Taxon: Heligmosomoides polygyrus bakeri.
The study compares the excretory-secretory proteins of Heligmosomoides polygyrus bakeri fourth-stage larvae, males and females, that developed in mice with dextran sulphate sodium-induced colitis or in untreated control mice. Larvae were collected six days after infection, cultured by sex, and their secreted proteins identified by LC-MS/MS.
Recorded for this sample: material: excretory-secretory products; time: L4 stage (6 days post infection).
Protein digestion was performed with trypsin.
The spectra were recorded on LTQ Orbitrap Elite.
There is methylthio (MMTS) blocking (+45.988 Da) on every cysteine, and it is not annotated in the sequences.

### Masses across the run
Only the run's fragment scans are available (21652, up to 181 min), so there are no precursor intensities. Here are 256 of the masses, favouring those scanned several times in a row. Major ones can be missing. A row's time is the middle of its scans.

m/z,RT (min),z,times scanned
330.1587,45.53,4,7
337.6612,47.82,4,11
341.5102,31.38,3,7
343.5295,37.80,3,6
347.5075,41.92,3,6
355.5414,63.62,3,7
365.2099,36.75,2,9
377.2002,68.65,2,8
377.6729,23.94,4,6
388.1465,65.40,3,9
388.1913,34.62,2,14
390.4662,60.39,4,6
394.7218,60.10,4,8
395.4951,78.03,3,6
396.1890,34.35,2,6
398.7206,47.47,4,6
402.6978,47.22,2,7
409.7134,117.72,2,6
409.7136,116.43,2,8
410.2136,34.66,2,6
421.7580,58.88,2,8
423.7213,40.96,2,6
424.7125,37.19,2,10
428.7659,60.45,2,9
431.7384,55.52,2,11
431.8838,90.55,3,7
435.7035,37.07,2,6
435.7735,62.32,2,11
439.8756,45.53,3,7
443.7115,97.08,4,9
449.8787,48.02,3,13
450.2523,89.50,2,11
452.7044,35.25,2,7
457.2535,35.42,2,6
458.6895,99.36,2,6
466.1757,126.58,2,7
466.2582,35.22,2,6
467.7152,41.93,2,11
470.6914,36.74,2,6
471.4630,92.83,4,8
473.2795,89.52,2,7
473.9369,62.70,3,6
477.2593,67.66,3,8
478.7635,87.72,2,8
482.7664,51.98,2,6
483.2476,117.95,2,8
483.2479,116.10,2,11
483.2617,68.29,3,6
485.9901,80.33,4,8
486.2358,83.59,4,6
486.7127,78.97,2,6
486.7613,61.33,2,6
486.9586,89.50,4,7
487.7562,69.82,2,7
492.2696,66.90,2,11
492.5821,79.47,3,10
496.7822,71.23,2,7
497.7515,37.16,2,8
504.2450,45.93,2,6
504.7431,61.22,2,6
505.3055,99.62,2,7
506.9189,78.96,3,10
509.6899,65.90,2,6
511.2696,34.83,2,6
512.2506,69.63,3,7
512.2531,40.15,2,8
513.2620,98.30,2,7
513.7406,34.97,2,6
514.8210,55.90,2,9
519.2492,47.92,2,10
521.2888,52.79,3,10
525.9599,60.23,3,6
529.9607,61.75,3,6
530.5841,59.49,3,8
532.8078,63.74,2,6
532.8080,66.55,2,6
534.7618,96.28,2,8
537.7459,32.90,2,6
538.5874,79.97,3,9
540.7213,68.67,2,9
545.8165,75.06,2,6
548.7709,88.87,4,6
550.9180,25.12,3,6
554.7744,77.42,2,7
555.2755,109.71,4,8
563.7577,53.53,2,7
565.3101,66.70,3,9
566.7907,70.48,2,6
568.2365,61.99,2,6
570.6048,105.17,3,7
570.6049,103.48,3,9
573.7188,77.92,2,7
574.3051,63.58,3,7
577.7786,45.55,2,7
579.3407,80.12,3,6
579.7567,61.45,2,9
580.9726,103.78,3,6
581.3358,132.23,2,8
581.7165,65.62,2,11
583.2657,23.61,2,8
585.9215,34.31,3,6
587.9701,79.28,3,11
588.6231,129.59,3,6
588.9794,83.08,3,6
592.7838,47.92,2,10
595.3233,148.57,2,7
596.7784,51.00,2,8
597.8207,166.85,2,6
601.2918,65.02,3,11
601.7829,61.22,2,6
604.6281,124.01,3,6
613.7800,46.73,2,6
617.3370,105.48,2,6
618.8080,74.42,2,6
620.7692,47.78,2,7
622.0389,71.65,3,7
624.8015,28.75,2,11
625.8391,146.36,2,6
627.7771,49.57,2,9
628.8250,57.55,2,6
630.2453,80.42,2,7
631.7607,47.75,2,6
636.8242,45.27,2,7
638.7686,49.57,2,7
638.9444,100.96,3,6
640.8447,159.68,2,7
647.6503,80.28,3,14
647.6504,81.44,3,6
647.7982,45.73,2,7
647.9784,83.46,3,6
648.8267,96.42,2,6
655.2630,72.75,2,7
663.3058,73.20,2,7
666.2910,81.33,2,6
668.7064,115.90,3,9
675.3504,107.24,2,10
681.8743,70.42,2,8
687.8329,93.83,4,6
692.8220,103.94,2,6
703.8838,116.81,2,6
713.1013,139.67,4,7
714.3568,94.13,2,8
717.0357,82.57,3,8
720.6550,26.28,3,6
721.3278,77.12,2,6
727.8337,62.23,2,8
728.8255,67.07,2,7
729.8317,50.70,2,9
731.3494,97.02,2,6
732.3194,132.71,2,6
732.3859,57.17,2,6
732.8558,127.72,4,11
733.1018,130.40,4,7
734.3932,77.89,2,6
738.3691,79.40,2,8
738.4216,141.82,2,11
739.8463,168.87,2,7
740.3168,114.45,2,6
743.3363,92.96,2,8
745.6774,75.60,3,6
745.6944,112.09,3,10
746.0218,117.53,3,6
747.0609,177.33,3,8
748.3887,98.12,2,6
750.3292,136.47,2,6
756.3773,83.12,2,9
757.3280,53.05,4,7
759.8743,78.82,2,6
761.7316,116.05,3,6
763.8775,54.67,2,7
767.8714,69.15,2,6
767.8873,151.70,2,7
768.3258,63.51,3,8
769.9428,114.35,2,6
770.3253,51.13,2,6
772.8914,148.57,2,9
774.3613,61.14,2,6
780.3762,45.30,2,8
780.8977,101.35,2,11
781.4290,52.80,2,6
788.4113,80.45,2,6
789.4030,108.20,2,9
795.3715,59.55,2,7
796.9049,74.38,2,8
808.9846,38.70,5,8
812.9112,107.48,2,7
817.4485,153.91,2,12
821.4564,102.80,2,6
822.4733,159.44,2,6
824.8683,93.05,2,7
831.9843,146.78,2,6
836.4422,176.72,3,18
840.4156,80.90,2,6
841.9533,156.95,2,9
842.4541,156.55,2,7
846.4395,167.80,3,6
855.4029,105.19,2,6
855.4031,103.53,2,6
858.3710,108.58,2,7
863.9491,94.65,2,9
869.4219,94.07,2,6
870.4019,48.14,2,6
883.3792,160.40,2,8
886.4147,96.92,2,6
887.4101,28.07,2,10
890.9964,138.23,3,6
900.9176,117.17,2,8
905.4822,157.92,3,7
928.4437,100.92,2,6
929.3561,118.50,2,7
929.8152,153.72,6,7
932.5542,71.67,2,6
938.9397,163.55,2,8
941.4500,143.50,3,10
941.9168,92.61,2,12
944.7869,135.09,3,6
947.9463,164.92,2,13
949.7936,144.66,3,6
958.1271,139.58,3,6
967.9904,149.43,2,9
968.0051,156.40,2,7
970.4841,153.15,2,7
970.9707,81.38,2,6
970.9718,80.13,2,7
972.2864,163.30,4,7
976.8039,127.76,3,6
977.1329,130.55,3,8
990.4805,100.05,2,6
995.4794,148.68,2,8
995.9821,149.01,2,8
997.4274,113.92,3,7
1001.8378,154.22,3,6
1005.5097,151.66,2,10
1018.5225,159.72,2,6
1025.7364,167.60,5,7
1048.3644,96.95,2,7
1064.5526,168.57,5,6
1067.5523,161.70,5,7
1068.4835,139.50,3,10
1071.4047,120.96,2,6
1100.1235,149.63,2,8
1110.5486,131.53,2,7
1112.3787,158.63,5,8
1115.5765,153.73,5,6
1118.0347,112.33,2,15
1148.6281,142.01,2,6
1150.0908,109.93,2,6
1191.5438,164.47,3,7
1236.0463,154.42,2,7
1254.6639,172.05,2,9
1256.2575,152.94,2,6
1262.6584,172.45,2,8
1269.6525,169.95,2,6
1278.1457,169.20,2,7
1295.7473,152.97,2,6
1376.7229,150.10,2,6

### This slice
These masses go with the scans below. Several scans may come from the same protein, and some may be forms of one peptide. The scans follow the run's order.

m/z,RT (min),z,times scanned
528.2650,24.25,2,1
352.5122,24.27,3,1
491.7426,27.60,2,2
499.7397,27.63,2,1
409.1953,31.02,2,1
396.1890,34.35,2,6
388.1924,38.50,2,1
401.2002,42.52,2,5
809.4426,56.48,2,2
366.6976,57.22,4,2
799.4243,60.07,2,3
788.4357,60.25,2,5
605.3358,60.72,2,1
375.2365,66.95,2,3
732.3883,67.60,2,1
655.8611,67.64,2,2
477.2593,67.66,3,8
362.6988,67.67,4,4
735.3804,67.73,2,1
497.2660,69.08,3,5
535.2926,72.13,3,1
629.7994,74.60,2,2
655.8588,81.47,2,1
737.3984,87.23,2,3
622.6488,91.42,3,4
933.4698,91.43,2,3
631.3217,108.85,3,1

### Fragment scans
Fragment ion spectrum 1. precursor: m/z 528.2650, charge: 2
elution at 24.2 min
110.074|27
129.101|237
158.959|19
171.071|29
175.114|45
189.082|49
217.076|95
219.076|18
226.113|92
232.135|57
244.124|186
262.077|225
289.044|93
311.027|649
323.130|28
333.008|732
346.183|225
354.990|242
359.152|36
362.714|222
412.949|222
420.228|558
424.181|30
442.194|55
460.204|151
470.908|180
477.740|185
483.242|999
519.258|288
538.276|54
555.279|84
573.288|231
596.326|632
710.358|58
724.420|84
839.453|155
Proposed peptide: TDDKIHNGR [almost certain, 99%]
Fragment ions:
y(3) 346.18
y(4) 483.24
y(5) 596.33
y(6) 724.42
y(6)^2+ 362.71
y(7) 839.45
y(7)^2+ 420.23
y(8)^2+ 477.74
b(4) 460.20
b(5) 573.29
b(4)-H2O 442.19
b(5)-H2O 555.28
p-H2O^2+ 519.26

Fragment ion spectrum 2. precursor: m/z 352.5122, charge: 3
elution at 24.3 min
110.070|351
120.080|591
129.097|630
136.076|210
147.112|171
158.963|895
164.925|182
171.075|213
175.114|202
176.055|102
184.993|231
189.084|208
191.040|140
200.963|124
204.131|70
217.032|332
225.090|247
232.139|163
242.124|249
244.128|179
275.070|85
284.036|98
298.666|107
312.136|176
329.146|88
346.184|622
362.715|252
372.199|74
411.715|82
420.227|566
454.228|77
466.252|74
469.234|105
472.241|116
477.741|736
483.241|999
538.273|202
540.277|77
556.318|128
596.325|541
The same neutral mass as scan 1, in a different charge state and at about the same time. The peaks in common include that scan's y(3), y(4), y(5), y(6)^2+, y(7)^2+ and y(8)^2+.
Proposed peptide: TDDKIHNGR [almost certain, 99%]
Fragment ions:
y(2) 232.14
y(3) 346.18
y(4) 483.24
y(4)^2+ 242.12
y(5) 596.33
y(5)^2+ 298.67
y(6)^2+ 362.72
y(7)^2+ 420.23
y(8)^2+ 477.74
y(7)-NH3^2+ 411.72
y(8)-NH3^2+ 469.23
a(2) 189.08
internal DK 244.13
internal DDKI 472.24
immonium H 110.07

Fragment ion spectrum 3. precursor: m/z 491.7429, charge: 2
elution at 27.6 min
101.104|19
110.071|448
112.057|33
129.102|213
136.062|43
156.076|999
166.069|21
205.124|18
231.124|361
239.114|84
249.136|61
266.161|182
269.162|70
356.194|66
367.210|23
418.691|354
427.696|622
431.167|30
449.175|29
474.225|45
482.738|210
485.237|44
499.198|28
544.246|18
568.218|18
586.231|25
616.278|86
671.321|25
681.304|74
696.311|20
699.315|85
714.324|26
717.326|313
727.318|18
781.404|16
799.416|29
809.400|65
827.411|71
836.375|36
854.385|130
Proposed peptide: KHTMESLH [almost certain, 99%]
Fragment ions:
y(1) 156.08
y(2) 269.16
y(3) 356.19
y(4) 485.24
y(5) 616.28
y(6) 717.33
y(7) 854.39
y(7)^2+ 427.70
b(2) 266.16
b(3) 367.21
b(6) 714.32
b(7) 827.41
y(6)-H2O 699.32
y(7)-H2O 836.38
y(7)-H2O^2+ 418.69
b(2)-NH3 249.14
b(6)-H2O 696.31
b(7)-H2O 809.40
a(7) 799.42
p-H2O^2+ 482.74
internal HT 239.11
internal TMES 449.18
internal HTME 499.20
immonium H 110.07

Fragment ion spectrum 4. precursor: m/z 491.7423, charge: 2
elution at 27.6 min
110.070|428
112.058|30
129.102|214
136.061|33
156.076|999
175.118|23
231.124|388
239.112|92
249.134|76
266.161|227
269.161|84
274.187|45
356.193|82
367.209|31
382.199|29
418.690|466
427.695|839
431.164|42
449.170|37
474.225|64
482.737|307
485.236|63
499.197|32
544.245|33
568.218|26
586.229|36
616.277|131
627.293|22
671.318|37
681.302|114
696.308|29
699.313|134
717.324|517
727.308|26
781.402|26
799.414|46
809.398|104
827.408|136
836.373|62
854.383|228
Same precursor as scan 3 and at about the same time. The peaks in common include that scan's y(1), y(2), y(3), y(4), y(5), y(6), y(7) and y(7)^2+.
Proposed peptide: KHTMESLH [almost certain, 99%]
Fragment ions:
y(1) 156.08
y(2) 269.16
y(3) 356.19
y(4) 485.24
y(5) 616.28
y(6) 717.32
y(7) 854.38
y(7)^2+ 427.70
b(2) 266.16
b(3) 367.21
b(5) 627.29
b(7) 827.41
y(6)-H2O 699.31
y(7)-H2O 836.37
y(7)-H2O^2+ 418.69
b(2)-NH3 249.13
b(6)-H2O 696.31
b(7)-H2O 809.40
a(7) 799.41
p-H2O^2+ 482.74
internal HT 239.11
internal TMES 449.17
internal HTME 499.20
immonium H 110.07

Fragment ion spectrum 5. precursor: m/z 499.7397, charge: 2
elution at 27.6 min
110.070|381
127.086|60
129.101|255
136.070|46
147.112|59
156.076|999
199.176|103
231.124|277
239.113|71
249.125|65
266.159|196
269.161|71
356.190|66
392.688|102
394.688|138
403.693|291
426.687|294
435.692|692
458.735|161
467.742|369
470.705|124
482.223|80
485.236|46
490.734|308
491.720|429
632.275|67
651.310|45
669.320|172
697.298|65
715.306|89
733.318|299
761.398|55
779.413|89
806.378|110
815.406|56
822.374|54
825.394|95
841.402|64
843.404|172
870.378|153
Relative to scan 3, this peptide measures about 15.99 Da heavier. The peaks in common include that scan's b(2), y(1), y(2), y(3) and y(4). Moved by the same mass, divided by the ion's charge: scan 3's b(7) to 843.40, y(5) to 632.28, y(6) to 733.32, y(7) to 870.38, y(7)^2+ to 435.69.
Proposed peptide: KHTM[Oxidation]ESLH [almost certain, 99%]
Fragment ions:
y(1) 156.08
y(2) 269.16
y(3) 356.19
y(4) 485.24
y(5) 632.28
y(6) 733.32
y(7) 870.38
y(7)^2+ 435.69
b(2) 266.16
b(7) 843.40
y(6)-CH4SO 669.32
y(6)-H2O 715.31
y(7)-CH4SO 806.38
y(7)-CH4SO^2+ 403.69
y(7)-H2O^2+ 426.69
b(7)-H2O 825.39
a(7) 815.41
p-CH4SO^2+ 467.74
p-H2O^2+ 490.73
internal HT 239.11
immonium H 110.07

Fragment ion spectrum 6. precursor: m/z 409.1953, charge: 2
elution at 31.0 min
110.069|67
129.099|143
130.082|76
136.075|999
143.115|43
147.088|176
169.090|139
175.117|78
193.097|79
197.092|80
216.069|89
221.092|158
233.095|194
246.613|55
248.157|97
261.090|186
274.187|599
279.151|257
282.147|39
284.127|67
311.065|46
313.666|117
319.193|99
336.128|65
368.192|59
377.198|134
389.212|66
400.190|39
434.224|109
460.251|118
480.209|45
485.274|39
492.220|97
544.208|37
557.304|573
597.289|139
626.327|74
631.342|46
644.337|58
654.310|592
Proposed peptide: [Acetyl]-MSPADVR [almost certain, 99%]
Fragment ions:
y(1) 175.12
y(2) 274.19
y(3) 389.21
y(4) 460.25
y(5) 557.30
y(6) 644.34
b(2) 261.09
b(5) 544.21
y(6)-H2O 626.33
y(6)-H2O^2+ 313.67
a(2) 233.10
p-H2O^2+ 400.19
internal PAD 284.13

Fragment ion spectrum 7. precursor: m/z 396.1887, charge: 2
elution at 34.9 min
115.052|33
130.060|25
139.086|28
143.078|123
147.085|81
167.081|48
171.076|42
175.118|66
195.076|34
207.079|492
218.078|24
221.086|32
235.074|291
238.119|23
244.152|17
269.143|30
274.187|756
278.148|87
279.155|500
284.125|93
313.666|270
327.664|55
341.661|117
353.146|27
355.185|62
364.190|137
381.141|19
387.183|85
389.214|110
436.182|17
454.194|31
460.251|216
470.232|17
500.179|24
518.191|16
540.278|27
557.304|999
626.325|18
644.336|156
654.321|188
Relative to scan 6, the neutral mass is about 26.01 Da lighter. The peaks in common include that scan's y(1), y(2), y(3), y(4), y(5) and y(6). Shifted by that mass: scan 6's b(2) to 235.07, b(5) to 518.19.
Proposed peptide: M[Oxidation]SPADVR [almost certain, 99%]
Fragment ions:
y(1) 175.12
y(2) 274.19
y(3) 389.21
y(4) 460.25
y(5) 557.30
y(5)^2+ 279.16
y(6) 644.34
b(2) 235.07
b(5) 518.19
y(5)-NH3 540.28
y(6)-H2O 626.33
y(6)-H2O^2+ 313.67
b(2)-CH4SO 171.08
b(5)-CH4SO 454.19
b(5)-H2O 500.18
a(2) 207.08
p-CH4SO^2+ 364.19
p-H2O^2+ 387.18
internal PAD 284.13

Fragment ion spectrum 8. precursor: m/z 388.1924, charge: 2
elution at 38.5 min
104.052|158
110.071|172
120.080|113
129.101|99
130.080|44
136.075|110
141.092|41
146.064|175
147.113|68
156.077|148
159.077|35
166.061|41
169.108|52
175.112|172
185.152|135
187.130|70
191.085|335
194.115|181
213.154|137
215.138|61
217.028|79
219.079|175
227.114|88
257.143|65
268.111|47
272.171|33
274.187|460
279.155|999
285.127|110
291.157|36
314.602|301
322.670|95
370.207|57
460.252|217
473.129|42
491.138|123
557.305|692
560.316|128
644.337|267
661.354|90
Relative to scan 7, this peptide measures about 15.99 Da lighter. Shared peaks include that scan's y(2), y(4), y(5), y(5)^2+ and y(6). Shifted by that mass: that scan's b(2) to 219.08.
Proposed peptide: MSPADVR [highly likely, 90%]
Fragment ions:
y(2) 274.19
y(4) 460.25
y(5) 557.31
y(5)^2+ 279.16
y(6) 644.34
y(6)^2+ 322.67
b(2) 219.08
a(2) 191.09
immonium M 104.05

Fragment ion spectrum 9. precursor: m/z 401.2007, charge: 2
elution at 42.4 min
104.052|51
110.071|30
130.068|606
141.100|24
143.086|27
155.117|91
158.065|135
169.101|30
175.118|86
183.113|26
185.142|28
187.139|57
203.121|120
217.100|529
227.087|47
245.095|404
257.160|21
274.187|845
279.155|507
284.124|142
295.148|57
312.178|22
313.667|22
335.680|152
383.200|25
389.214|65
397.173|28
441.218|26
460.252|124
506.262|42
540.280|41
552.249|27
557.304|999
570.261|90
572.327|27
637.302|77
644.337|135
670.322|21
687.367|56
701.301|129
Against scan 8, the neutral mass is about 26.02 Da heavier. The peaks in common include scan 8's y(2), y(4), y(5), y(5)^2+ and y(6). Shifted by that mass: scan 8's b(2) to 245.10.
Proposed peptide: [Delta:H(2)C(2)]-MSPADVR [highly likely, 85%] / something else [less likely, 15%]
Fragment ions:
y(1) 175.12
y(2) 274.19
y(3) 389.21
y(4) 460.25
y(5) 557.30
y(5)^2+ 279.16
y(6) 644.34
b(1) 158.07
b(2) 245.10
y(2)-NH3 257.16
y(5)-NH3 540.28
y(6)-H2O^2+ 313.67
b(2)-H2O 227.09
a(1) 130.07
a(2) 217.10
internal PAD 284.12
immonium M 104.05

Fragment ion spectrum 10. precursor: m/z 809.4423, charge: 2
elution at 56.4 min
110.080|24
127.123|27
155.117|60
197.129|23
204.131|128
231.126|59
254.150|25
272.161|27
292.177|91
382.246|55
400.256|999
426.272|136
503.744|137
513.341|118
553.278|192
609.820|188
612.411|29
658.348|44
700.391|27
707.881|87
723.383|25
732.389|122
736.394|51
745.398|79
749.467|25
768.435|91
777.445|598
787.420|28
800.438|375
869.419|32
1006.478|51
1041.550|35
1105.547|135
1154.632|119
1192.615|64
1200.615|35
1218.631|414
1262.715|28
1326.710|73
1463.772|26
Proposed peptide: [Delta:H(2)C(2)]-KHTM[Oxidation]ESLHVIPVGK [highly likely, 90%]
Fragment ions:
y(4) 400.26
y(5) 513.34
y(6) 612.41
y(7) 749.47
y(12) 1326.71
y(13) 1463.77
y(13)^2+ 732.39
b(1) 155.12
b(2) 292.18
b(7) 869.42
b(8) 1006.48
b(8)^2+ 503.74
b(9) 1105.55
b(9)^2+ 553.28
b(10) 1218.63
b(10)^2+ 609.82
b(11)^2+ 658.35
b(12)^2+ 707.88
b(13)^2+ 736.39
y(4)-H2O 382.25
y(12)-CH4SO 1262.72
y(13)-CH4SO^2+ 700.39
y(13)-H2O^2+ 723.38
b(9)-CH4SO 1041.55
b(10)-CH4SO 1154.63
b(10)-H2O 1200.62
a(1) 127.12
p-CH4SO^2+ 777.45
p-H2O^2+ 800.44
internal PV 197.13
internal PVG 254.15

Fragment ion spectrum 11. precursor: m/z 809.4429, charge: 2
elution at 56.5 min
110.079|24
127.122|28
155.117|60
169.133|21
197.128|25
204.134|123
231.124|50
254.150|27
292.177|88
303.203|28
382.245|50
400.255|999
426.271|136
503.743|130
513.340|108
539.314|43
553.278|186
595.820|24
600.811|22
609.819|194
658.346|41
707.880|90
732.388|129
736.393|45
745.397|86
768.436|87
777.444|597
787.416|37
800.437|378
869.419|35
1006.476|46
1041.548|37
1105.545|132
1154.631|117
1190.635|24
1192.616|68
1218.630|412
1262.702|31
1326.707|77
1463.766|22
The same precursor as scan 10 and at about the same time. Shared peaks include that scan's b(11)^2+, b(12)^2+, b(13)^2+, y(4), y(5), y(12), y(13) and y(13)^2+.
Proposed peptide: [Delta:H(2)C(2)]-KHTM[Oxidation]ESLHVIPVGK [highly likely, 90%]
Fragment ions:
y(2) 204.13
y(3) 303.20
y(4) 400.26
y(5) 513.34
y(12) 1326.71
y(13) 1463.77
y(13)^2+ 732.39
b(1) 155.12
b(2) 292.18
b(7) 869.42
b(8) 1006.48
b(8)^2+ 503.74
b(9) 1105.55
b(9)^2+ 553.28
b(10) 1218.63
b(10)^2+ 609.82
b(11)^2+ 658.35
b(12)^2+ 707.88
b(13)^2+ 736.39
y(4)-H2O 382.25
y(12)-CH4SO 1262.70
b(9)-CH4SO 1041.55
b(10)-CH4SO 1154.63
b(10)-H2O^2+ 600.81
a(1) 127.12
a(10) 1190.64
p-CH4SO^2+ 777.44
p-H2O^2+ 800.44
internal PV-CO 169.13
internal PV 197.13
internal PVG 254.15

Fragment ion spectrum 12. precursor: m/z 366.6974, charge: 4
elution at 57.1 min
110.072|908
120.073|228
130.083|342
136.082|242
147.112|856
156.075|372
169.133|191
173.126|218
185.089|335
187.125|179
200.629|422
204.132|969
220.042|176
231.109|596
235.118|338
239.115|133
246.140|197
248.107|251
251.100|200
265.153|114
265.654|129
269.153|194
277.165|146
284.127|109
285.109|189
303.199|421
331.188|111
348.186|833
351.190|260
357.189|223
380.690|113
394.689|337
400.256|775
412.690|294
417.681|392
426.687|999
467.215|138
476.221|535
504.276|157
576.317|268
Compared with scan 10, this peptide measures about 154.11 Da lighter. Shared peaks include that scan's y(4). Moved by the same mass, divided by the ion's charge: that scan's b(8)^2+ to 426.69 (b(7)^2+ here), b(9)^2+ to 476.22 (b(8)^2+ here).
Proposed peptide: HTM[Oxidation]ESLHVIPVGK [almost certain, 99%]
Fragment ions:
y(1) 147.11
y(2) 204.13
y(3) 303.20
y(4) 400.26
y(4)^2+ 200.63
b(2) 239.12
b(7)^2+ 426.69
b(8)^2+ 476.22
b(7)-H2O^2+ 417.68
b(8)-H2O^2+ 467.22
immonium H 110.07

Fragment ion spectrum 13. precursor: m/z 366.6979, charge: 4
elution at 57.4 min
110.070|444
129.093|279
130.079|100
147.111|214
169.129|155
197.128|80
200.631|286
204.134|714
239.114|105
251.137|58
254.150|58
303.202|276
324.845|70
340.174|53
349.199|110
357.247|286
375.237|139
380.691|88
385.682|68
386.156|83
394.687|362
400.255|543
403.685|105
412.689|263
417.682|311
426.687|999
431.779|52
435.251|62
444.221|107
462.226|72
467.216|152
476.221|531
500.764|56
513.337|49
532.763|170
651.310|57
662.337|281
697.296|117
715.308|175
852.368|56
Same precursor as scan 12 and at about the same time. Shared peaks include that scan's b(2), b(7)^2+, b(8)^2+, y(1), y(2), y(3), y(4) and y(4)^2+.
Proposed peptide: HTM[Oxidation]ESLHVIPVGK [almost certain, 99%]
Fragment ions:
y(1) 147.11
y(2) 204.13
y(3) 303.20
y(4) 400.26
y(4)^2+ 200.63
y(5) 513.34
y(7)^2+ 375.24
y(8)^2+ 431.78
b(2) 239.11
b(6) 715.31
b(7) 852.37
b(7)^2+ 426.69
b(8)^2+ 476.22
b(9)^2+ 532.76
b(6)-CH4SO 651.31
b(6)-H2O 697.30
b(7)-H2O^2+ 417.68
b(8)-H2O^2+ 467.22
internal PV 197.13
internal PVG 254.15
immonium H 110.07

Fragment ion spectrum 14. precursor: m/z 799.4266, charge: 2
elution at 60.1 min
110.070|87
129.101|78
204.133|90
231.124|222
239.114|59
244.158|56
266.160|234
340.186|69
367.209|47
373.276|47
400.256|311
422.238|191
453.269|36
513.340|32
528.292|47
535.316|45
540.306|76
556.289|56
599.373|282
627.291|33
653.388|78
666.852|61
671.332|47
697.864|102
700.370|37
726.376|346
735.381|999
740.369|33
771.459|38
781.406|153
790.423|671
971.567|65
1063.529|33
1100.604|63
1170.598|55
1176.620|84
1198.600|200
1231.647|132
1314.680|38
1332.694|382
Proposed peptide: not identified

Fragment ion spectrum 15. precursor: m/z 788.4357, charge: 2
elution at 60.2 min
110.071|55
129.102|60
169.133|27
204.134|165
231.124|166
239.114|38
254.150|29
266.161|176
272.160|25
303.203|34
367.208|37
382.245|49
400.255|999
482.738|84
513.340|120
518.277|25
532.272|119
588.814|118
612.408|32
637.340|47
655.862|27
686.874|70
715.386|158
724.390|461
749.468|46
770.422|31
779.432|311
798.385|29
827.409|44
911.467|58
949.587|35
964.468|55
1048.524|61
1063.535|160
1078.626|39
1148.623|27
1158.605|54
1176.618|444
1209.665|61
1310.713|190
Against scan 3, this peptide measures about 593.39 Da heavier. The peaks in common include that scan's b(2), b(3) and b(7). Shifted by that mass: that scan's y(1) to 749.47 (y(7) here), y(3) to 949.59 (y(9) here), y(4) to 1078.63 (y(10) here), y(5) to 1209.67 (y(11) here), y(6) to 1310.71 (y(12) here).
Proposed peptide: KHTMESLHVIPVGK [almost certain, 99%]
Fragment ions:
y(2) 204.13
y(3) 303.20
y(4) 400.26
y(5) 513.34
y(6) 612.41
y(7) 749.47
y(9) 949.59
y(10) 1078.63
y(11) 1209.67
y(12) 1310.71
y(12)^2+ 655.86
y(13)^2+ 724.39
b(2) 266.16
b(3) 367.21
b(7) 827.41
b(8) 964.47
b(8)^2+ 482.74
b(9) 1063.54
b(9)^2+ 532.27
b(10) 1176.62
b(10)^2+ 588.81
b(11)^2+ 637.34
b(12)^2+ 686.87
b(13)^2+ 715.39
y(1)-H2O 129.10
y(4)-H2O 382.25
b(10)-H2O 1158.61
a(10) 1148.62
p-H2O^2+ 779.43
internal HT 239.11
internal PVG 254.15
immonium H 110.07

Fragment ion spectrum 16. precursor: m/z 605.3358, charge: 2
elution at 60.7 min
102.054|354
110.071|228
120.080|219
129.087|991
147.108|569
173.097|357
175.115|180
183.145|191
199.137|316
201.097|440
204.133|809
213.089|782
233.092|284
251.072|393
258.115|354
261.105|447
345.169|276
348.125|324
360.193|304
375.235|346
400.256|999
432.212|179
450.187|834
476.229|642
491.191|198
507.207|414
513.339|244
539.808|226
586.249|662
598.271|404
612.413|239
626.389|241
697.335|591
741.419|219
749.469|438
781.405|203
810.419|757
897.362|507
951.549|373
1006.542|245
Relative to scan 15, the neutral mass is about 366.20 Da lighter. The peaks in common include that scan's y(2), y(4), y(5), y(6) and y(7). Moved by the same mass: that scan's b(8) to 598.27 (b(5) here), b(9) to 697.34 (b(6) here), b(10) to 810.42 (b(7) here).
Proposed peptide: MESLHVIPVGK [almost certain, 99%]
Fragment ions:
y(2) 204.13
y(4) 400.26
y(5) 513.34
y(6) 612.41
y(7) 749.47
y(7)^2+ 375.24
y(10)^2+ 539.81
b(3) 348.13
b(5) 598.27
b(6) 697.34
b(7) 810.42
b(9) 1006.54
a(2) 233.09
immonium E 102.05
immonium H 110.07

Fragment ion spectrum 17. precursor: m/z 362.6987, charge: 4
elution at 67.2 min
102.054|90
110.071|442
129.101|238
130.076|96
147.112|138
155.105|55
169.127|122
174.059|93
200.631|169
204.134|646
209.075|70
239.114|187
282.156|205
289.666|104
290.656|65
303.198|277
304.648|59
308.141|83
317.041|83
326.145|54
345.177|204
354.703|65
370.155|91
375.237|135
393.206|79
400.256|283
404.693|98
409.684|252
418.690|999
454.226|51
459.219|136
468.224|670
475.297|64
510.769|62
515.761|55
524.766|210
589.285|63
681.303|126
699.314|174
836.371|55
Relative to scan 12, the neutral mass is about 15.99 Da lighter. The peaks in common include scan 12's b(2), y(1), y(2), y(4) and y(4)^2+. Moved by the same mass, divided by the ion's charge: that scan's b(7)^2+ to 418.69, b(8)^2+ to 468.22.
Proposed peptide: HTMESLHVIPVGK [almost certain, 99%]
Fragment ions:
y(1) 147.11
y(2) 204.13
y(4) 400.26
y(4)^2+ 200.63
y(7)^2+ 375.24
y(9)^2+ 475.30
b(2) 239.11
b(3) 370.16
b(6) 699.31
b(7) 836.37
b(7)^2+ 418.69
b(8)^2+ 468.22
b(9)^2+ 524.77
y(1)-H2O 129.10
b(6)-H2O 681.30
b(7)-H2O^2+ 409.68
b(8)-H2O^2+ 459.22
b(9)-H2O^2+ 515.76
immonium E 102.05
immonium H 110.07

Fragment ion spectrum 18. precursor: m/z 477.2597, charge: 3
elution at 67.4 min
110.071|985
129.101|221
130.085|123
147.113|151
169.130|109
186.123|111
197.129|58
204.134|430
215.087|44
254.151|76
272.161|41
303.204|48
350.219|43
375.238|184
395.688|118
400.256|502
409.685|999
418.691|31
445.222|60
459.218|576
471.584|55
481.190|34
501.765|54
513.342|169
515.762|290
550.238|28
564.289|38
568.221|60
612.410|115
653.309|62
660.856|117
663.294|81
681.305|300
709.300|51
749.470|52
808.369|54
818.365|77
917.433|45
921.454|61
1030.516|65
Relative to scan 17, the neutral mass is about 18.01 Da lighter. Shared peaks include scan 17's y(1), y(2), y(4) and y(7)^2+. Shifted by that mass, divided by the ion's charge: scan 17's b(6) to 681.31, b(7) to 818.37, b(7)^2+ to 409.69, b(8)^2+ to 459.22, b(9)^2+ to 515.76.
Proposed peptide: HT[Dehydrated]MESLHVIPVGK [about even, 55%] / HTME[Dehydrated]SLHVIPVGK [less likely, 20%] / HTMES[Dehydrated]LHVIPVGK [less likely, 10%]
The site of the modification is ambiguous.
Fragment ions, taking the likeliest candidate:
y(1) 147.11
y(2) 204.13
y(3) 303.20
y(4) 400.26
y(5) 513.34
y(6) 612.41
y(7) 749.47
y(7)^2+ 375.24
b(4) 481.19
b(5) 568.22
b(6) 681.31
b(7) 818.37
b(7)^2+ 409.69
b(8) 917.43
b(8)^2+ 459.22
b(9) 1030.52
b(9)^2+ 515.76
b(10)^2+ 564.29
y(1)-H2O 129.10
y(1)-NH3 130.09
y(2)-H2O 186.12
b(6)-H2O 663.29
a(6) 653.31
p-NH3^3+ 471.58
internal PV 197.13
internal T[Dehydrated]M 215.09
internal PVG 254.15
internal LHV 350.22
immonium H 110.07

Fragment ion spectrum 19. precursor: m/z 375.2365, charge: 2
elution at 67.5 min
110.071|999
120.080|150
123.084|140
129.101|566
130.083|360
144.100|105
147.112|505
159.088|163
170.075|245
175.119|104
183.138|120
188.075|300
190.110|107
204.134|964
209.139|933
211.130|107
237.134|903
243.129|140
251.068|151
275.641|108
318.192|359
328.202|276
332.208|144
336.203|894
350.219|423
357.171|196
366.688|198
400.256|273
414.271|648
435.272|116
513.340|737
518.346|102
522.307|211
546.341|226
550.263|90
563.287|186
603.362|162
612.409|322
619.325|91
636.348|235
Relative to scan 16, this peptide measures about 460.20 Da lighter. The peaks in common include that scan's y(2), y(4), y(5) and y(6). Moved by the same mass: scan 16's b(6) to 237.13 (b(2) here), b(7) to 350.22 (b(3) here), b(9) to 546.34 (b(5) here).
Proposed peptide: HVIPVGK [almost certain, 98%]
Fragment ions:
y(1) 147.11
y(2) 204.13
y(4) 400.26
y(5) 513.34
y(6) 612.41
b(2) 237.13
b(3) 350.22
b(5) 546.34
b(6) 603.36
y(1)-H2O 129.10
b(3)-H2O 332.21
a(2) 209.14
a(5) 518.35
immonium H 110.07

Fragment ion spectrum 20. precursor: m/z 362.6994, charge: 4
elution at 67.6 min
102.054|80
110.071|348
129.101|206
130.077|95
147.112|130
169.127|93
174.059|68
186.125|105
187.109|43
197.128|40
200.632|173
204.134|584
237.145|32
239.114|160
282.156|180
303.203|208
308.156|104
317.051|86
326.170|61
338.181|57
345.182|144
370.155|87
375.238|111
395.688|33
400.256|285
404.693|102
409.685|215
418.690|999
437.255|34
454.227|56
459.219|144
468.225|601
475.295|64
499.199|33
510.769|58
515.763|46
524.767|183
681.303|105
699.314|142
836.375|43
Same precursor as scan 17 and at about the same time. Recurring here: scan 17's b(8)^2+, b(9)^2+, y(1), y(2), y(4), y(4)^2+, y(7)^2+ and y(9)^2+.
Proposed peptide: HTMESLHVIPVGK [almost certain, 99%]
Fragment ions:
y(1) 147.11
y(2) 204.13
y(3) 303.20
y(4) 400.26
y(4)^2+ 200.63
y(7)^2+ 375.24
y(9)^2+ 475.30
b(2) 239.11
b(3) 370.16
b(4) 499.20
b(6) 699.31
b(7) 836.38
b(7)^2+ 418.69
b(8)^2+ 468.23
b(9)^2+ 524.77
y(1)-H2O 129.10
y(2)-H2O 186.13
y(2)-NH3 187.11
b(6)-H2O 681.30
b(7)-H2O^2+ 409.69
b(8)-H2O^2+ 459.22
b(9)-H2O^2+ 515.76
internal PV 197.13
internal SLH 338.18
internal SLHV 437.26
immonium E 102.05
immonium H 110.07

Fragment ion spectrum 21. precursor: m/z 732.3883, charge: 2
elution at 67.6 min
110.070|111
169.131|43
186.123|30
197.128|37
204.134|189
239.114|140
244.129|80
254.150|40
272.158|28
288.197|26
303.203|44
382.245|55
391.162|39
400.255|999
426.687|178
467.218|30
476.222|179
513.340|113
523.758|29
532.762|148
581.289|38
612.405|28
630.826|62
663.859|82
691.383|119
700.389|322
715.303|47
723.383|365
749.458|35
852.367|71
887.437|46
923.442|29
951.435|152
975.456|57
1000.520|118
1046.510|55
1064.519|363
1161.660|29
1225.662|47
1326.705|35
Same neutral mass as scan 13, at another charge, but 10 min later. Shared peaks include scan 13's b(7), b(7)^2+, b(8)^2+, b(9)^2+, y(2), y(3), y(4) and y(5).
Proposed peptide: HTM[Oxidation]ESLHVIPVGK [almost certain, 99%]
Fragment ions:
y(2) 204.13
y(3) 303.20
y(4) 400.26
y(5) 513.34
y(6) 612.41
y(11) 1225.66
y(12) 1326.71
y(12)^2+ 663.86
b(2) 239.11
b(6) 715.30
b(7) 852.37
b(7)^2+ 426.69
b(8) 951.44
b(8)^2+ 476.22
b(9) 1064.52
b(9)^2+ 532.76
b(10)^2+ 581.29
b(11)^2+ 630.83
y(2)-H2O 186.12
y(4)-H2O 382.25
y(11)-CH4SO 1161.66
b(8)-CH4SO 887.44
b(8)-H2O^2+ 467.22
b(9)-CH4SO 1000.52
b(9)-H2O 1046.51
b(9)-H2O^2+ 523.76
a(8) 923.44
p-CH4SO^2+ 700.39
p-H2O^2+ 723.38
internal PV 197.13
internal PVG 254.15
immonium H 110.07

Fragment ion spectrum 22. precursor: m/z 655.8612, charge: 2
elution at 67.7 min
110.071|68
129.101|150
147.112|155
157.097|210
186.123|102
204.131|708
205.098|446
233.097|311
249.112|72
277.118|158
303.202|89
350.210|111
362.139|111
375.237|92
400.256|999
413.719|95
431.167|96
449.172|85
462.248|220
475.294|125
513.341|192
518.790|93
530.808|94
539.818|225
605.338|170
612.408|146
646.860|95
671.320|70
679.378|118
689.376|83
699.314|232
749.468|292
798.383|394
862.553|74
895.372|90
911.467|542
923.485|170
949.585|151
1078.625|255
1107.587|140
Compared with scan 16, this peptide measures about 101.05 Da heavier. Shared peaks include scan 16's y(4), y(5), y(6), y(7), y(7)^2+ and y(10)^2+. Shifted by that mass: scan 16's b(3) to 449.17 (b(4) here), b(5) to 699.31 (b(6) here), b(6) to 798.38 (b(7) here), b(7) to 911.47 (b(8) here), b(9) to 1107.59 (b(10) here).
Proposed peptide: TMESLHVIPVGK [almost certain, 99%]
Fragment ions:
y(1) 147.11
y(3) 303.20
y(4) 400.26
y(5) 513.34
y(6) 612.41
y(7) 749.47
y(7)^2+ 375.24
y(8) 862.55
y(9) 949.59
y(9)^2+ 475.29
y(10) 1078.63
y(10)^2+ 539.82
y(11)^2+ 605.34
b(2) 233.10
b(3) 362.14
b(4) 449.17
b(6) 699.31
b(7) 798.38
b(8) 911.47
b(10) 1107.59
y(1)-H2O 129.10
y(2)-H2O 186.12
y(10)-H2O^2+ 530.81
a(2) 205.10
a(6) 671.32
p-H2O^2+ 646.86
internal VG 157.10
immonium H 110.07

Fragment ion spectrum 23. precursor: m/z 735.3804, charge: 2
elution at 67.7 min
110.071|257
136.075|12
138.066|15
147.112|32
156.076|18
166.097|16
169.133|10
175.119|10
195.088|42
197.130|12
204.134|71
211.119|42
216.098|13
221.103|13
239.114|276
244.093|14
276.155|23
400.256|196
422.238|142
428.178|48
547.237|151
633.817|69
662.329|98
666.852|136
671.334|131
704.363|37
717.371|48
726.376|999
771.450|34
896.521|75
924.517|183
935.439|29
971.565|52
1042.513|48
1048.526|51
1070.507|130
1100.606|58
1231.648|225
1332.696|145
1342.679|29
Proposed peptide: unidentified

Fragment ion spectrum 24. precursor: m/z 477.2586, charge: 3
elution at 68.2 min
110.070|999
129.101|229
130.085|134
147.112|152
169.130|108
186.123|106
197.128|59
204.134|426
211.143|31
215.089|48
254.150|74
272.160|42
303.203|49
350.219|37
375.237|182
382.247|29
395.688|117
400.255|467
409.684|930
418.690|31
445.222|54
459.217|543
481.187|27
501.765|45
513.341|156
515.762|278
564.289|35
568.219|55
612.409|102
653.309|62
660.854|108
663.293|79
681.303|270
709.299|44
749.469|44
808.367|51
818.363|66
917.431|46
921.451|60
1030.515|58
Against scan 17, this peptide measures about 18.01 Da lighter. The peaks in common include scan 17's y(1), y(2), y(4) and y(7)^2+. Moved by the same mass, divided by the ion's charge: scan 17's b(6) to 681.30, b(7) to 818.36, b(7)^2+ to 409.68, b(8)^2+ to 459.22, b(9)^2+ to 515.76.
Proposed peptide: HT[Dehydrated]MESLHVIPVGK [about even, 55%] / HTME[Dehydrated]SLHVIPVGK [less likely, 20%] / HTMES[Dehydrated]LHVIPVGK [less likely, 10%] / something else [less likely, 15%]
The site of the modification is ambiguous.
Fragment ions, taking the likeliest candidate:
y(1) 147.11
y(2) 204.13
y(3) 303.20
y(4) 400.26
y(5) 513.34
y(6) 612.41
y(7) 749.47
y(7)^2+ 375.24
b(4) 481.19
b(5) 568.22
b(6) 681.30
b(7) 818.36
b(7)^2+ 409.68
b(8) 917.43
b(8)^2+ 459.22
b(9) 1030.52
b(9)^2+ 515.76
b(10)^2+ 564.29
y(1)-H2O 129.10
y(1)-NH3 130.09
y(2)-H2O 186.12
y(4)-H2O 382.25
b(6)-H2O 663.29
a(6) 653.31
internal PV 197.13
internal IP 211.14
internal PVG 254.15
internal LHV 350.22
immonium H 110.07

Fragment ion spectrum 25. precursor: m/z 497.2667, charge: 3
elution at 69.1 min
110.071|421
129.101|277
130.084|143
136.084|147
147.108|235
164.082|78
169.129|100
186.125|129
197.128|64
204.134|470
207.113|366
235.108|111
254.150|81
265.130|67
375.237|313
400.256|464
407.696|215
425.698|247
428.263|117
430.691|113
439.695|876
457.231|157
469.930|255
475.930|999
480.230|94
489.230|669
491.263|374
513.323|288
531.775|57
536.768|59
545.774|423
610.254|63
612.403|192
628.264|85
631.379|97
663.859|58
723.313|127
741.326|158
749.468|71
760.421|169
Compared with scan 13, this peptide measures about 26.02 Da heavier. Recurring here: that scan's y(2), y(4) and y(7)^2+. Moved by the same mass, divided by the ion's charge: that scan's b(2) to 265.13, b(6) to 741.33, b(7)^2+ to 439.70, b(8)^2+ to 489.23, b(9)^2+ to 545.77.
Proposed peptide: [Delta:H(2)C(2)]-HTM[Oxidation]ESLHVIPVGK [more likely than not, 75%] / something else [less likely, 25%]
Fragment ions:
y(2) 204.13
y(4) 400.26
y(6) 612.40
y(7) 749.47
y(7)^2+ 375.24
y(12)^2+ 663.86
b(1) 164.08
b(2) 265.13
b(6) 741.33
b(7)^2+ 439.70
b(8)^2+ 489.23
b(9)^2+ 545.77
y(1)-H2O 129.10
y(2)-H2O 186.13
b(6)-H2O 723.31
b(7)-H2O^2+ 430.69
b(9)-H2O^2+ 536.77
p-CH4SO^3+ 475.93
p-H2O^3+ 491.26
internal PV 197.13
internal PVG 254.15
immonium H 110.07

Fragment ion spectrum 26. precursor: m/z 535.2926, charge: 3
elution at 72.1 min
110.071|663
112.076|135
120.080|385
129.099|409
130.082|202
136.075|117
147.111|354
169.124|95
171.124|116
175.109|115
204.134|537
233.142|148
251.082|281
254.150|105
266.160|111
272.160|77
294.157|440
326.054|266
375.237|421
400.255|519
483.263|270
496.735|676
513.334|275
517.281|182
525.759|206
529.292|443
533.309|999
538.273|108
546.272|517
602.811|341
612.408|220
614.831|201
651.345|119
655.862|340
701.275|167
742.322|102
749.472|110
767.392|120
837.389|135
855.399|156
Relative to scan 15, the neutral mass is about 28.00 Da heavier. Recurring here: that scan's y(2), y(4), y(5), y(6), y(7) and y(12)^2+. Moved by the same mass, divided by the ion's charge: scan 15's b(2) to 294.16, b(7) to 855.40, b(8)^2+ to 496.74, b(9)^2+ to 546.27, b(10)^2+ to 602.81.
Proposed peptide: K[Formyl]HTMESLHVIPVGK [highly likely, 85%] / something else [less likely, 15%]
Fragment ions:
y(1) 147.11
y(2) 204.13
y(4) 400.26
y(5) 513.33
y(6) 612.41
y(7) 749.47
y(7)^2+ 375.24
y(12)^2+ 655.86
y(13)^3+ 483.26
b(2) 294.16
b(6) 742.32
b(7) 855.40
b(8)^2+ 496.74
b(9)^2+ 546.27
b(10)^2+ 602.81
b(11)^2+ 651.35
b(7)-H2O 837.39
a(2) 266.16
p-H2O^3+ 529.29
internal PVG 254.15
immonium H 110.07

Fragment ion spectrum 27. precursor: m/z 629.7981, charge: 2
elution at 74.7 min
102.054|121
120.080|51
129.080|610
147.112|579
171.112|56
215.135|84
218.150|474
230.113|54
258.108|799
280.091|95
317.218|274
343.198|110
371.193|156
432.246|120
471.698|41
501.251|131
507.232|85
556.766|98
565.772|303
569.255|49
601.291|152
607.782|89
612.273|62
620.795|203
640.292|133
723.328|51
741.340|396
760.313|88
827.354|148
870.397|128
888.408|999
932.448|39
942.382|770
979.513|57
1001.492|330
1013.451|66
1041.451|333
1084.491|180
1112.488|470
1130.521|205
Proposed peptide: GAEIFTADDVAK, carrying a sodium ion in place of a proton (+21.982 Da) at an undetermined site [highly likely, 90%]
Fragment ions:
y(1) 147.11
y(2) 218.15
y(3) 317.22
y(4) 432.25
y(5) 569.26
y(6) 640.29
y(7) 741.34
y(8) 888.41
y(9) 1001.49
y(9)^2+ 501.25
y(10)^2+ 565.77
y(11)^2+ 601.29
b(3) 258.11
b(4) 371.19
b(8) 827.35
b(9) 942.38
b(10) 1041.45
b(11) 1112.49
y(7)-H2O 723.33
y(8)-H2O 870.40
y(10)-H2O^2+ 556.77
a(3) 230.11
a(4) 343.20
a(10) 1013.45
a(11) 1084.49
p-H2O^2+ 620.80
internal VA 171.11
immonium E 102.05
immonium F 120.08

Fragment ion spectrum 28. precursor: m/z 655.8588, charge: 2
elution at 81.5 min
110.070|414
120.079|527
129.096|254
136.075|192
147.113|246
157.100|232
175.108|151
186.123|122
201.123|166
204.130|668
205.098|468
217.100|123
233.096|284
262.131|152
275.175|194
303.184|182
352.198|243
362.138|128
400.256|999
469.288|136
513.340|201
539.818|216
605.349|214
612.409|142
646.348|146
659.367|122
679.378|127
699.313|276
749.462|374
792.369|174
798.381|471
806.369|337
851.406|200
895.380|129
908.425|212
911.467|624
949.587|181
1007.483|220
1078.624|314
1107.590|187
The same precursor as scan 22, but 14 min later. The peaks in common include scan 22's y(1), y(4), y(5), y(6), y(7), y(9), y(10) and y(10)^2+.
Proposed peptide: TMESLHVIPVGK [almost certain, 99%]
Fragment ions:
y(1) 147.11
y(4) 400.26
y(5) 513.34
y(6) 612.41
y(7) 749.46
y(9) 949.59
y(10) 1078.62
y(10)^2+ 539.82
b(2) 233.10
b(3) 362.14
b(6) 699.31
b(7) 798.38
b(8) 911.47
b(10) 1107.59
y(2)-H2O 186.12
a(2) 205.10
internal SL 201.12
immonium H 110.07

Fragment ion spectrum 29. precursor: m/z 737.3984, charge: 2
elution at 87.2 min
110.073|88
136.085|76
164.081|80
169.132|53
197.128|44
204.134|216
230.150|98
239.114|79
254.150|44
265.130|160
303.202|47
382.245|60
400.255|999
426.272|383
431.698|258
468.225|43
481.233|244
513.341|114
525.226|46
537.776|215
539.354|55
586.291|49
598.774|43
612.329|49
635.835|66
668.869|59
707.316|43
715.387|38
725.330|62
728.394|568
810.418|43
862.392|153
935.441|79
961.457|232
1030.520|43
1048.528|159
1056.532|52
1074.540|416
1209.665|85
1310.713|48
Relative to scan 20, the neutral mass is about 26.01 Da heavier. Recurring here: scan 20's y(2), y(3) and y(4). Shifted by that mass, divided by the ion's charge: scan 20's b(2) to 265.13, b(6) to 725.33, b(7) to 862.39, b(7)^2+ to 431.70, b(8)^2+ to 481.23.
Proposed peptide: [Delta:H(2)C(2)]-HTMESLHVIPVGK [more likely than not, 75%] / something else [less likely, 25%]
Fragment ions:
y(2) 204.13
y(3) 303.20
y(4) 400.26
y(5) 513.34
y(11) 1209.67
y(12) 1310.71
b(1) 164.08
b(2) 265.13
b(6) 725.33
b(7) 862.39
b(7)^2+ 431.70
b(8) 961.46
b(8)^2+ 481.23
b(9) 1074.54
b(9)^2+ 537.78
b(11)^2+ 635.84
y(4)-H2O 382.25
b(6)-H2O 707.32
b(9)-H2O 1056.53
a(1) 136.09
p-H2O^2+ 728.39
internal PV 197.13
internal PVG 254.15
immonium H 110.07

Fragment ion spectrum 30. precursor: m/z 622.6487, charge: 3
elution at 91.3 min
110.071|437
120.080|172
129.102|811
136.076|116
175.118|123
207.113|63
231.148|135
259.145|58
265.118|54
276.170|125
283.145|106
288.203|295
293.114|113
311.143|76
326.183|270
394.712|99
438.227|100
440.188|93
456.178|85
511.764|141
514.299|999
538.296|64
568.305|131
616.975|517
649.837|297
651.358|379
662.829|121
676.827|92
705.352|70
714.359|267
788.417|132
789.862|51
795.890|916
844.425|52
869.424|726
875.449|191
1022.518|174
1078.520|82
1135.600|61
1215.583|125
Proposed peptide: KFYEYLFSHHPELR [almost certain, 99%]
Fragment ions:
y(1) 175.12
y(2) 288.20
y(4) 514.30
y(5) 651.36
y(5)^2+ 326.18
y(6) 788.42
y(6)^2+ 394.71
y(7) 875.45
y(7)^2+ 438.23
y(8) 1022.52
y(8)^2+ 511.76
y(9) 1135.60
y(9)^2+ 568.31
y(10)^2+ 649.84
y(11)^2+ 714.36
y(12)^2+ 795.89
y(13)^2+ 869.42
b(2) 276.17
b(6) 844.43
b(8) 1078.52
b(9) 1215.58
b(10)^2+ 676.83
y(11)-H2O^2+ 705.35
b(2)-NH3 259.15
p-NH3^3+ 616.98
internal YE-CO 265.12
internal YE 293.11
internal YEY 456.18
immonium H 110.07
immonium F 120.08
immonium Y 136.08

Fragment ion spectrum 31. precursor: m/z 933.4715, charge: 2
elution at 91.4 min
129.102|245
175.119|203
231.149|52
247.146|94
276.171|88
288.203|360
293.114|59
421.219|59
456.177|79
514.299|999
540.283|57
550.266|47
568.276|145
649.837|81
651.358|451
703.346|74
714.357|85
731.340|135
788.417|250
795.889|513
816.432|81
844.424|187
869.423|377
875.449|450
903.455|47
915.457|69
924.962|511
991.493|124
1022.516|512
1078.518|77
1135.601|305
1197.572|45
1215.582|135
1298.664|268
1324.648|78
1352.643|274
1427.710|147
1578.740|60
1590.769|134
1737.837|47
Same neutral mass as scan 30, at another charge and at about the same time. The peaks in common include scan 30's y(6), y(7), y(8), y(9), y(10)^2+, y(11)^2+, y(12)^2+ and y(13)^2+.
Proposed peptide: KFYEYLFSHHPELR [almost certain, 99%]
Fragment ions:
y(1) 175.12
y(2) 288.20
y(4) 514.30
y(5) 651.36
y(6) 788.42
y(7) 875.45
y(8) 1022.52
y(9) 1135.60
y(10) 1298.66
y(10)^2+ 649.84
y(11) 1427.71
y(11)^2+ 714.36
y(12) 1590.77
y(12)^2+ 795.89
y(13) 1737.84
y(13)^2+ 869.42
b(2) 276.17
b(4) 568.28
b(5) 731.34
b(6) 844.42
b(7) 991.49
b(8) 1078.52
b(9) 1215.58
b(10) 1352.64
b(12) 1578.74
b(3)-H2O 421.22
b(4)-H2O 550.27
b(9)-H2O 1197.57
a(4) 540.28
a(5) 703.35
a(6) 816.43
a(10) 1324.65
p-NH3^2+ 924.96
internal YE 293.11
internal YEY 456.18

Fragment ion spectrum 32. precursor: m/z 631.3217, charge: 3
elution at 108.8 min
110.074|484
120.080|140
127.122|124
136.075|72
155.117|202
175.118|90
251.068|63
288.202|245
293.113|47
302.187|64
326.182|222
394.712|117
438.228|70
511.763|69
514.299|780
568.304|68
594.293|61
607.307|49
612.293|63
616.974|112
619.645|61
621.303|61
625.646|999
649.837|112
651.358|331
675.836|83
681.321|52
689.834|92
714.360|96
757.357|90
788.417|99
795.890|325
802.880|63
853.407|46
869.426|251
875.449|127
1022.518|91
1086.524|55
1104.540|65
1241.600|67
Relative to scan 31, this peptide measures about 26.01 Da heavier. Shared peaks include that scan's y(5), y(6), y(7), y(8), y(10)^2+, y(11)^2+, y(12)^2+ and y(13)^2+. Moved by the same mass: that scan's b(2) to 302.19, b(4) to 594.29, b(5) to 757.36, b(8) to 1104.54, b(9) to 1241.60.
Proposed peptide: [Delta:H(2)C(2)]-KFYEYLFSHHPELR [highly likely, 90%]
Fragment ions:
y(1) 175.12
y(2) 288.20
y(4) 514.30
y(5) 651.36
y(5)^2+ 326.18
y(6) 788.42
y(6)^2+ 394.71
y(7) 875.45
y(7)^2+ 438.23
y(8) 1022.52
y(8)^2+ 511.76
y(9)^2+ 568.30
y(10)^2+ 649.84
y(11)^2+ 714.36
y(12)^2+ 795.89
y(13)^2+ 869.43
b(1) 155.12
b(2) 302.19
b(4) 594.29
b(5) 757.36
b(8) 1104.54
b(9) 1241.60
b(9)^2+ 621.30
b(10)^2+ 689.83
b(12)^2+ 802.88
b(6)-NH3 853.41
b(8)-H2O 1086.52
b(9)-H2O^2+ 612.29
b(10)-NH3^2+ 681.32
a(1) 127.12
p-NH3^3+ 625.65
internal YE 293.11
immonium H 110.07
immonium F 120.08
immonium Y 136.08

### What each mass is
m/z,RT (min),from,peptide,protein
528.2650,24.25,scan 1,TDDKIHNGR,GLOBIN domain-containing protein (A0A183FC19)
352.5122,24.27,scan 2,TDDKIHNGR,GLOBIN domain-containing protein (A0A183FC19)
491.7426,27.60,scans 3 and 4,KHTMESLH,GLOBIN domain-containing protein (A0A183FC19)
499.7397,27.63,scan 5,KHTM[Oxidation]ESLH,GLOBIN domain-containing protein (A0A183FC19)
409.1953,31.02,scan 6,[Acetyl]-MSPADVR,GLOBIN domain-containing protein (A0A183FC19)
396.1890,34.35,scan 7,M[Oxidation]SPADVR,GLOBIN domain-containing protein (A0A183FC19)
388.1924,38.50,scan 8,MSPADVR,GLOBIN domain-containing protein (A0A183FC19)
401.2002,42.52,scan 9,[Delta:H(2)C(2)]-MSPADVR,GLOBIN domain-containing protein (A0A183FC19)
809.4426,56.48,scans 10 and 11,[Delta:H(2)C(2)]-KHTM[Oxidation]ESLHVIPVGK,GLOBIN domain-containing protein (A0A183FC19)
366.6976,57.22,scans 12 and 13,HTM[Oxidation]ESLHVIPVGK,GLOBIN domain-containing protein (A0A183FC19)
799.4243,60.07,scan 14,not assigned,-
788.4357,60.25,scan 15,KHTMESLHVIPVGK,GLOBIN domain-containing protein (A0A183FC19)
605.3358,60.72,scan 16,MESLHVIPVGK,GLOBIN domain-containing protein (A0A183FC19)
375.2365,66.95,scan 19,HVIPVGK,GLOBIN domain-containing protein (A0A183FC19)
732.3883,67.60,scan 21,HTM[Oxidation]ESLHVIPVGK,GLOBIN domain-containing protein (A0A183FC19)
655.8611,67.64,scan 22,TMESLHVIPVGK,GLOBIN domain-containing protein (A0A183FC19)
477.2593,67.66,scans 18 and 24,HT[Dehydrated]MESLHVIPVGK (site uncertain),GLOBIN domain-containing protein (A0A183FC19)
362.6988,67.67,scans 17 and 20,HTMESLHVIPVGK,GLOBIN domain-containing protein (A0A183FC19)
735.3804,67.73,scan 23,not assigned,-
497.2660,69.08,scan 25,[Delta:H(2)C(2)]-HTM[Oxidation]ESLHVIPVGK (uncertain),"GLOBIN domain-containing protein (A0A183FC19), if the peptide is right"
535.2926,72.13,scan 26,K[Formyl]HTMESLHVIPVGK,GLOBIN domain-containing protein (A0A183FC19)
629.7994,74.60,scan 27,"GAEIFTADDVAK and a sodium ion in place of a proton (+21.982 Da), position not fixed by the fragments",a variant or close relative of GLOBIN domain-containing protein (A0A183FC19)
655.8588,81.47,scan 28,TMESLHVIPVGK,GLOBIN domain-containing protein (A0A183FC19)
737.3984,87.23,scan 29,[Delta:H(2)C(2)]-HTMESLHVIPVGK (uncertain),"GLOBIN domain-containing protein (A0A183FC19), if the peptide is right"
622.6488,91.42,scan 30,KFYEYLFSHHPELR,GLOBIN domain-containing protein (A0A183FC19)
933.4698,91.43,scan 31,KFYEYLFSHHPELR,GLOBIN domain-containing protein (A0A183FC19)
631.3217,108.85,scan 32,[Delta:H(2)C(2)]-KFYEYLFSHHPELR,GLOBIN domain-containing protein (A0A183FC19)

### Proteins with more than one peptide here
- Scans 1, 2, 3, 4, 5, 6, 7, 8, 9, 10, 11, 12, 13, 15, 16, 17, 18, 19, 20, 21, 22, 24, 26, 27, 28, 30, 31 and 32: 10 peptides of GLOBIN domain-containing protein (HPBE_LOCUS3712, A0A183FC19) or of its close relatives. Scans 25 and 29 may belong here too.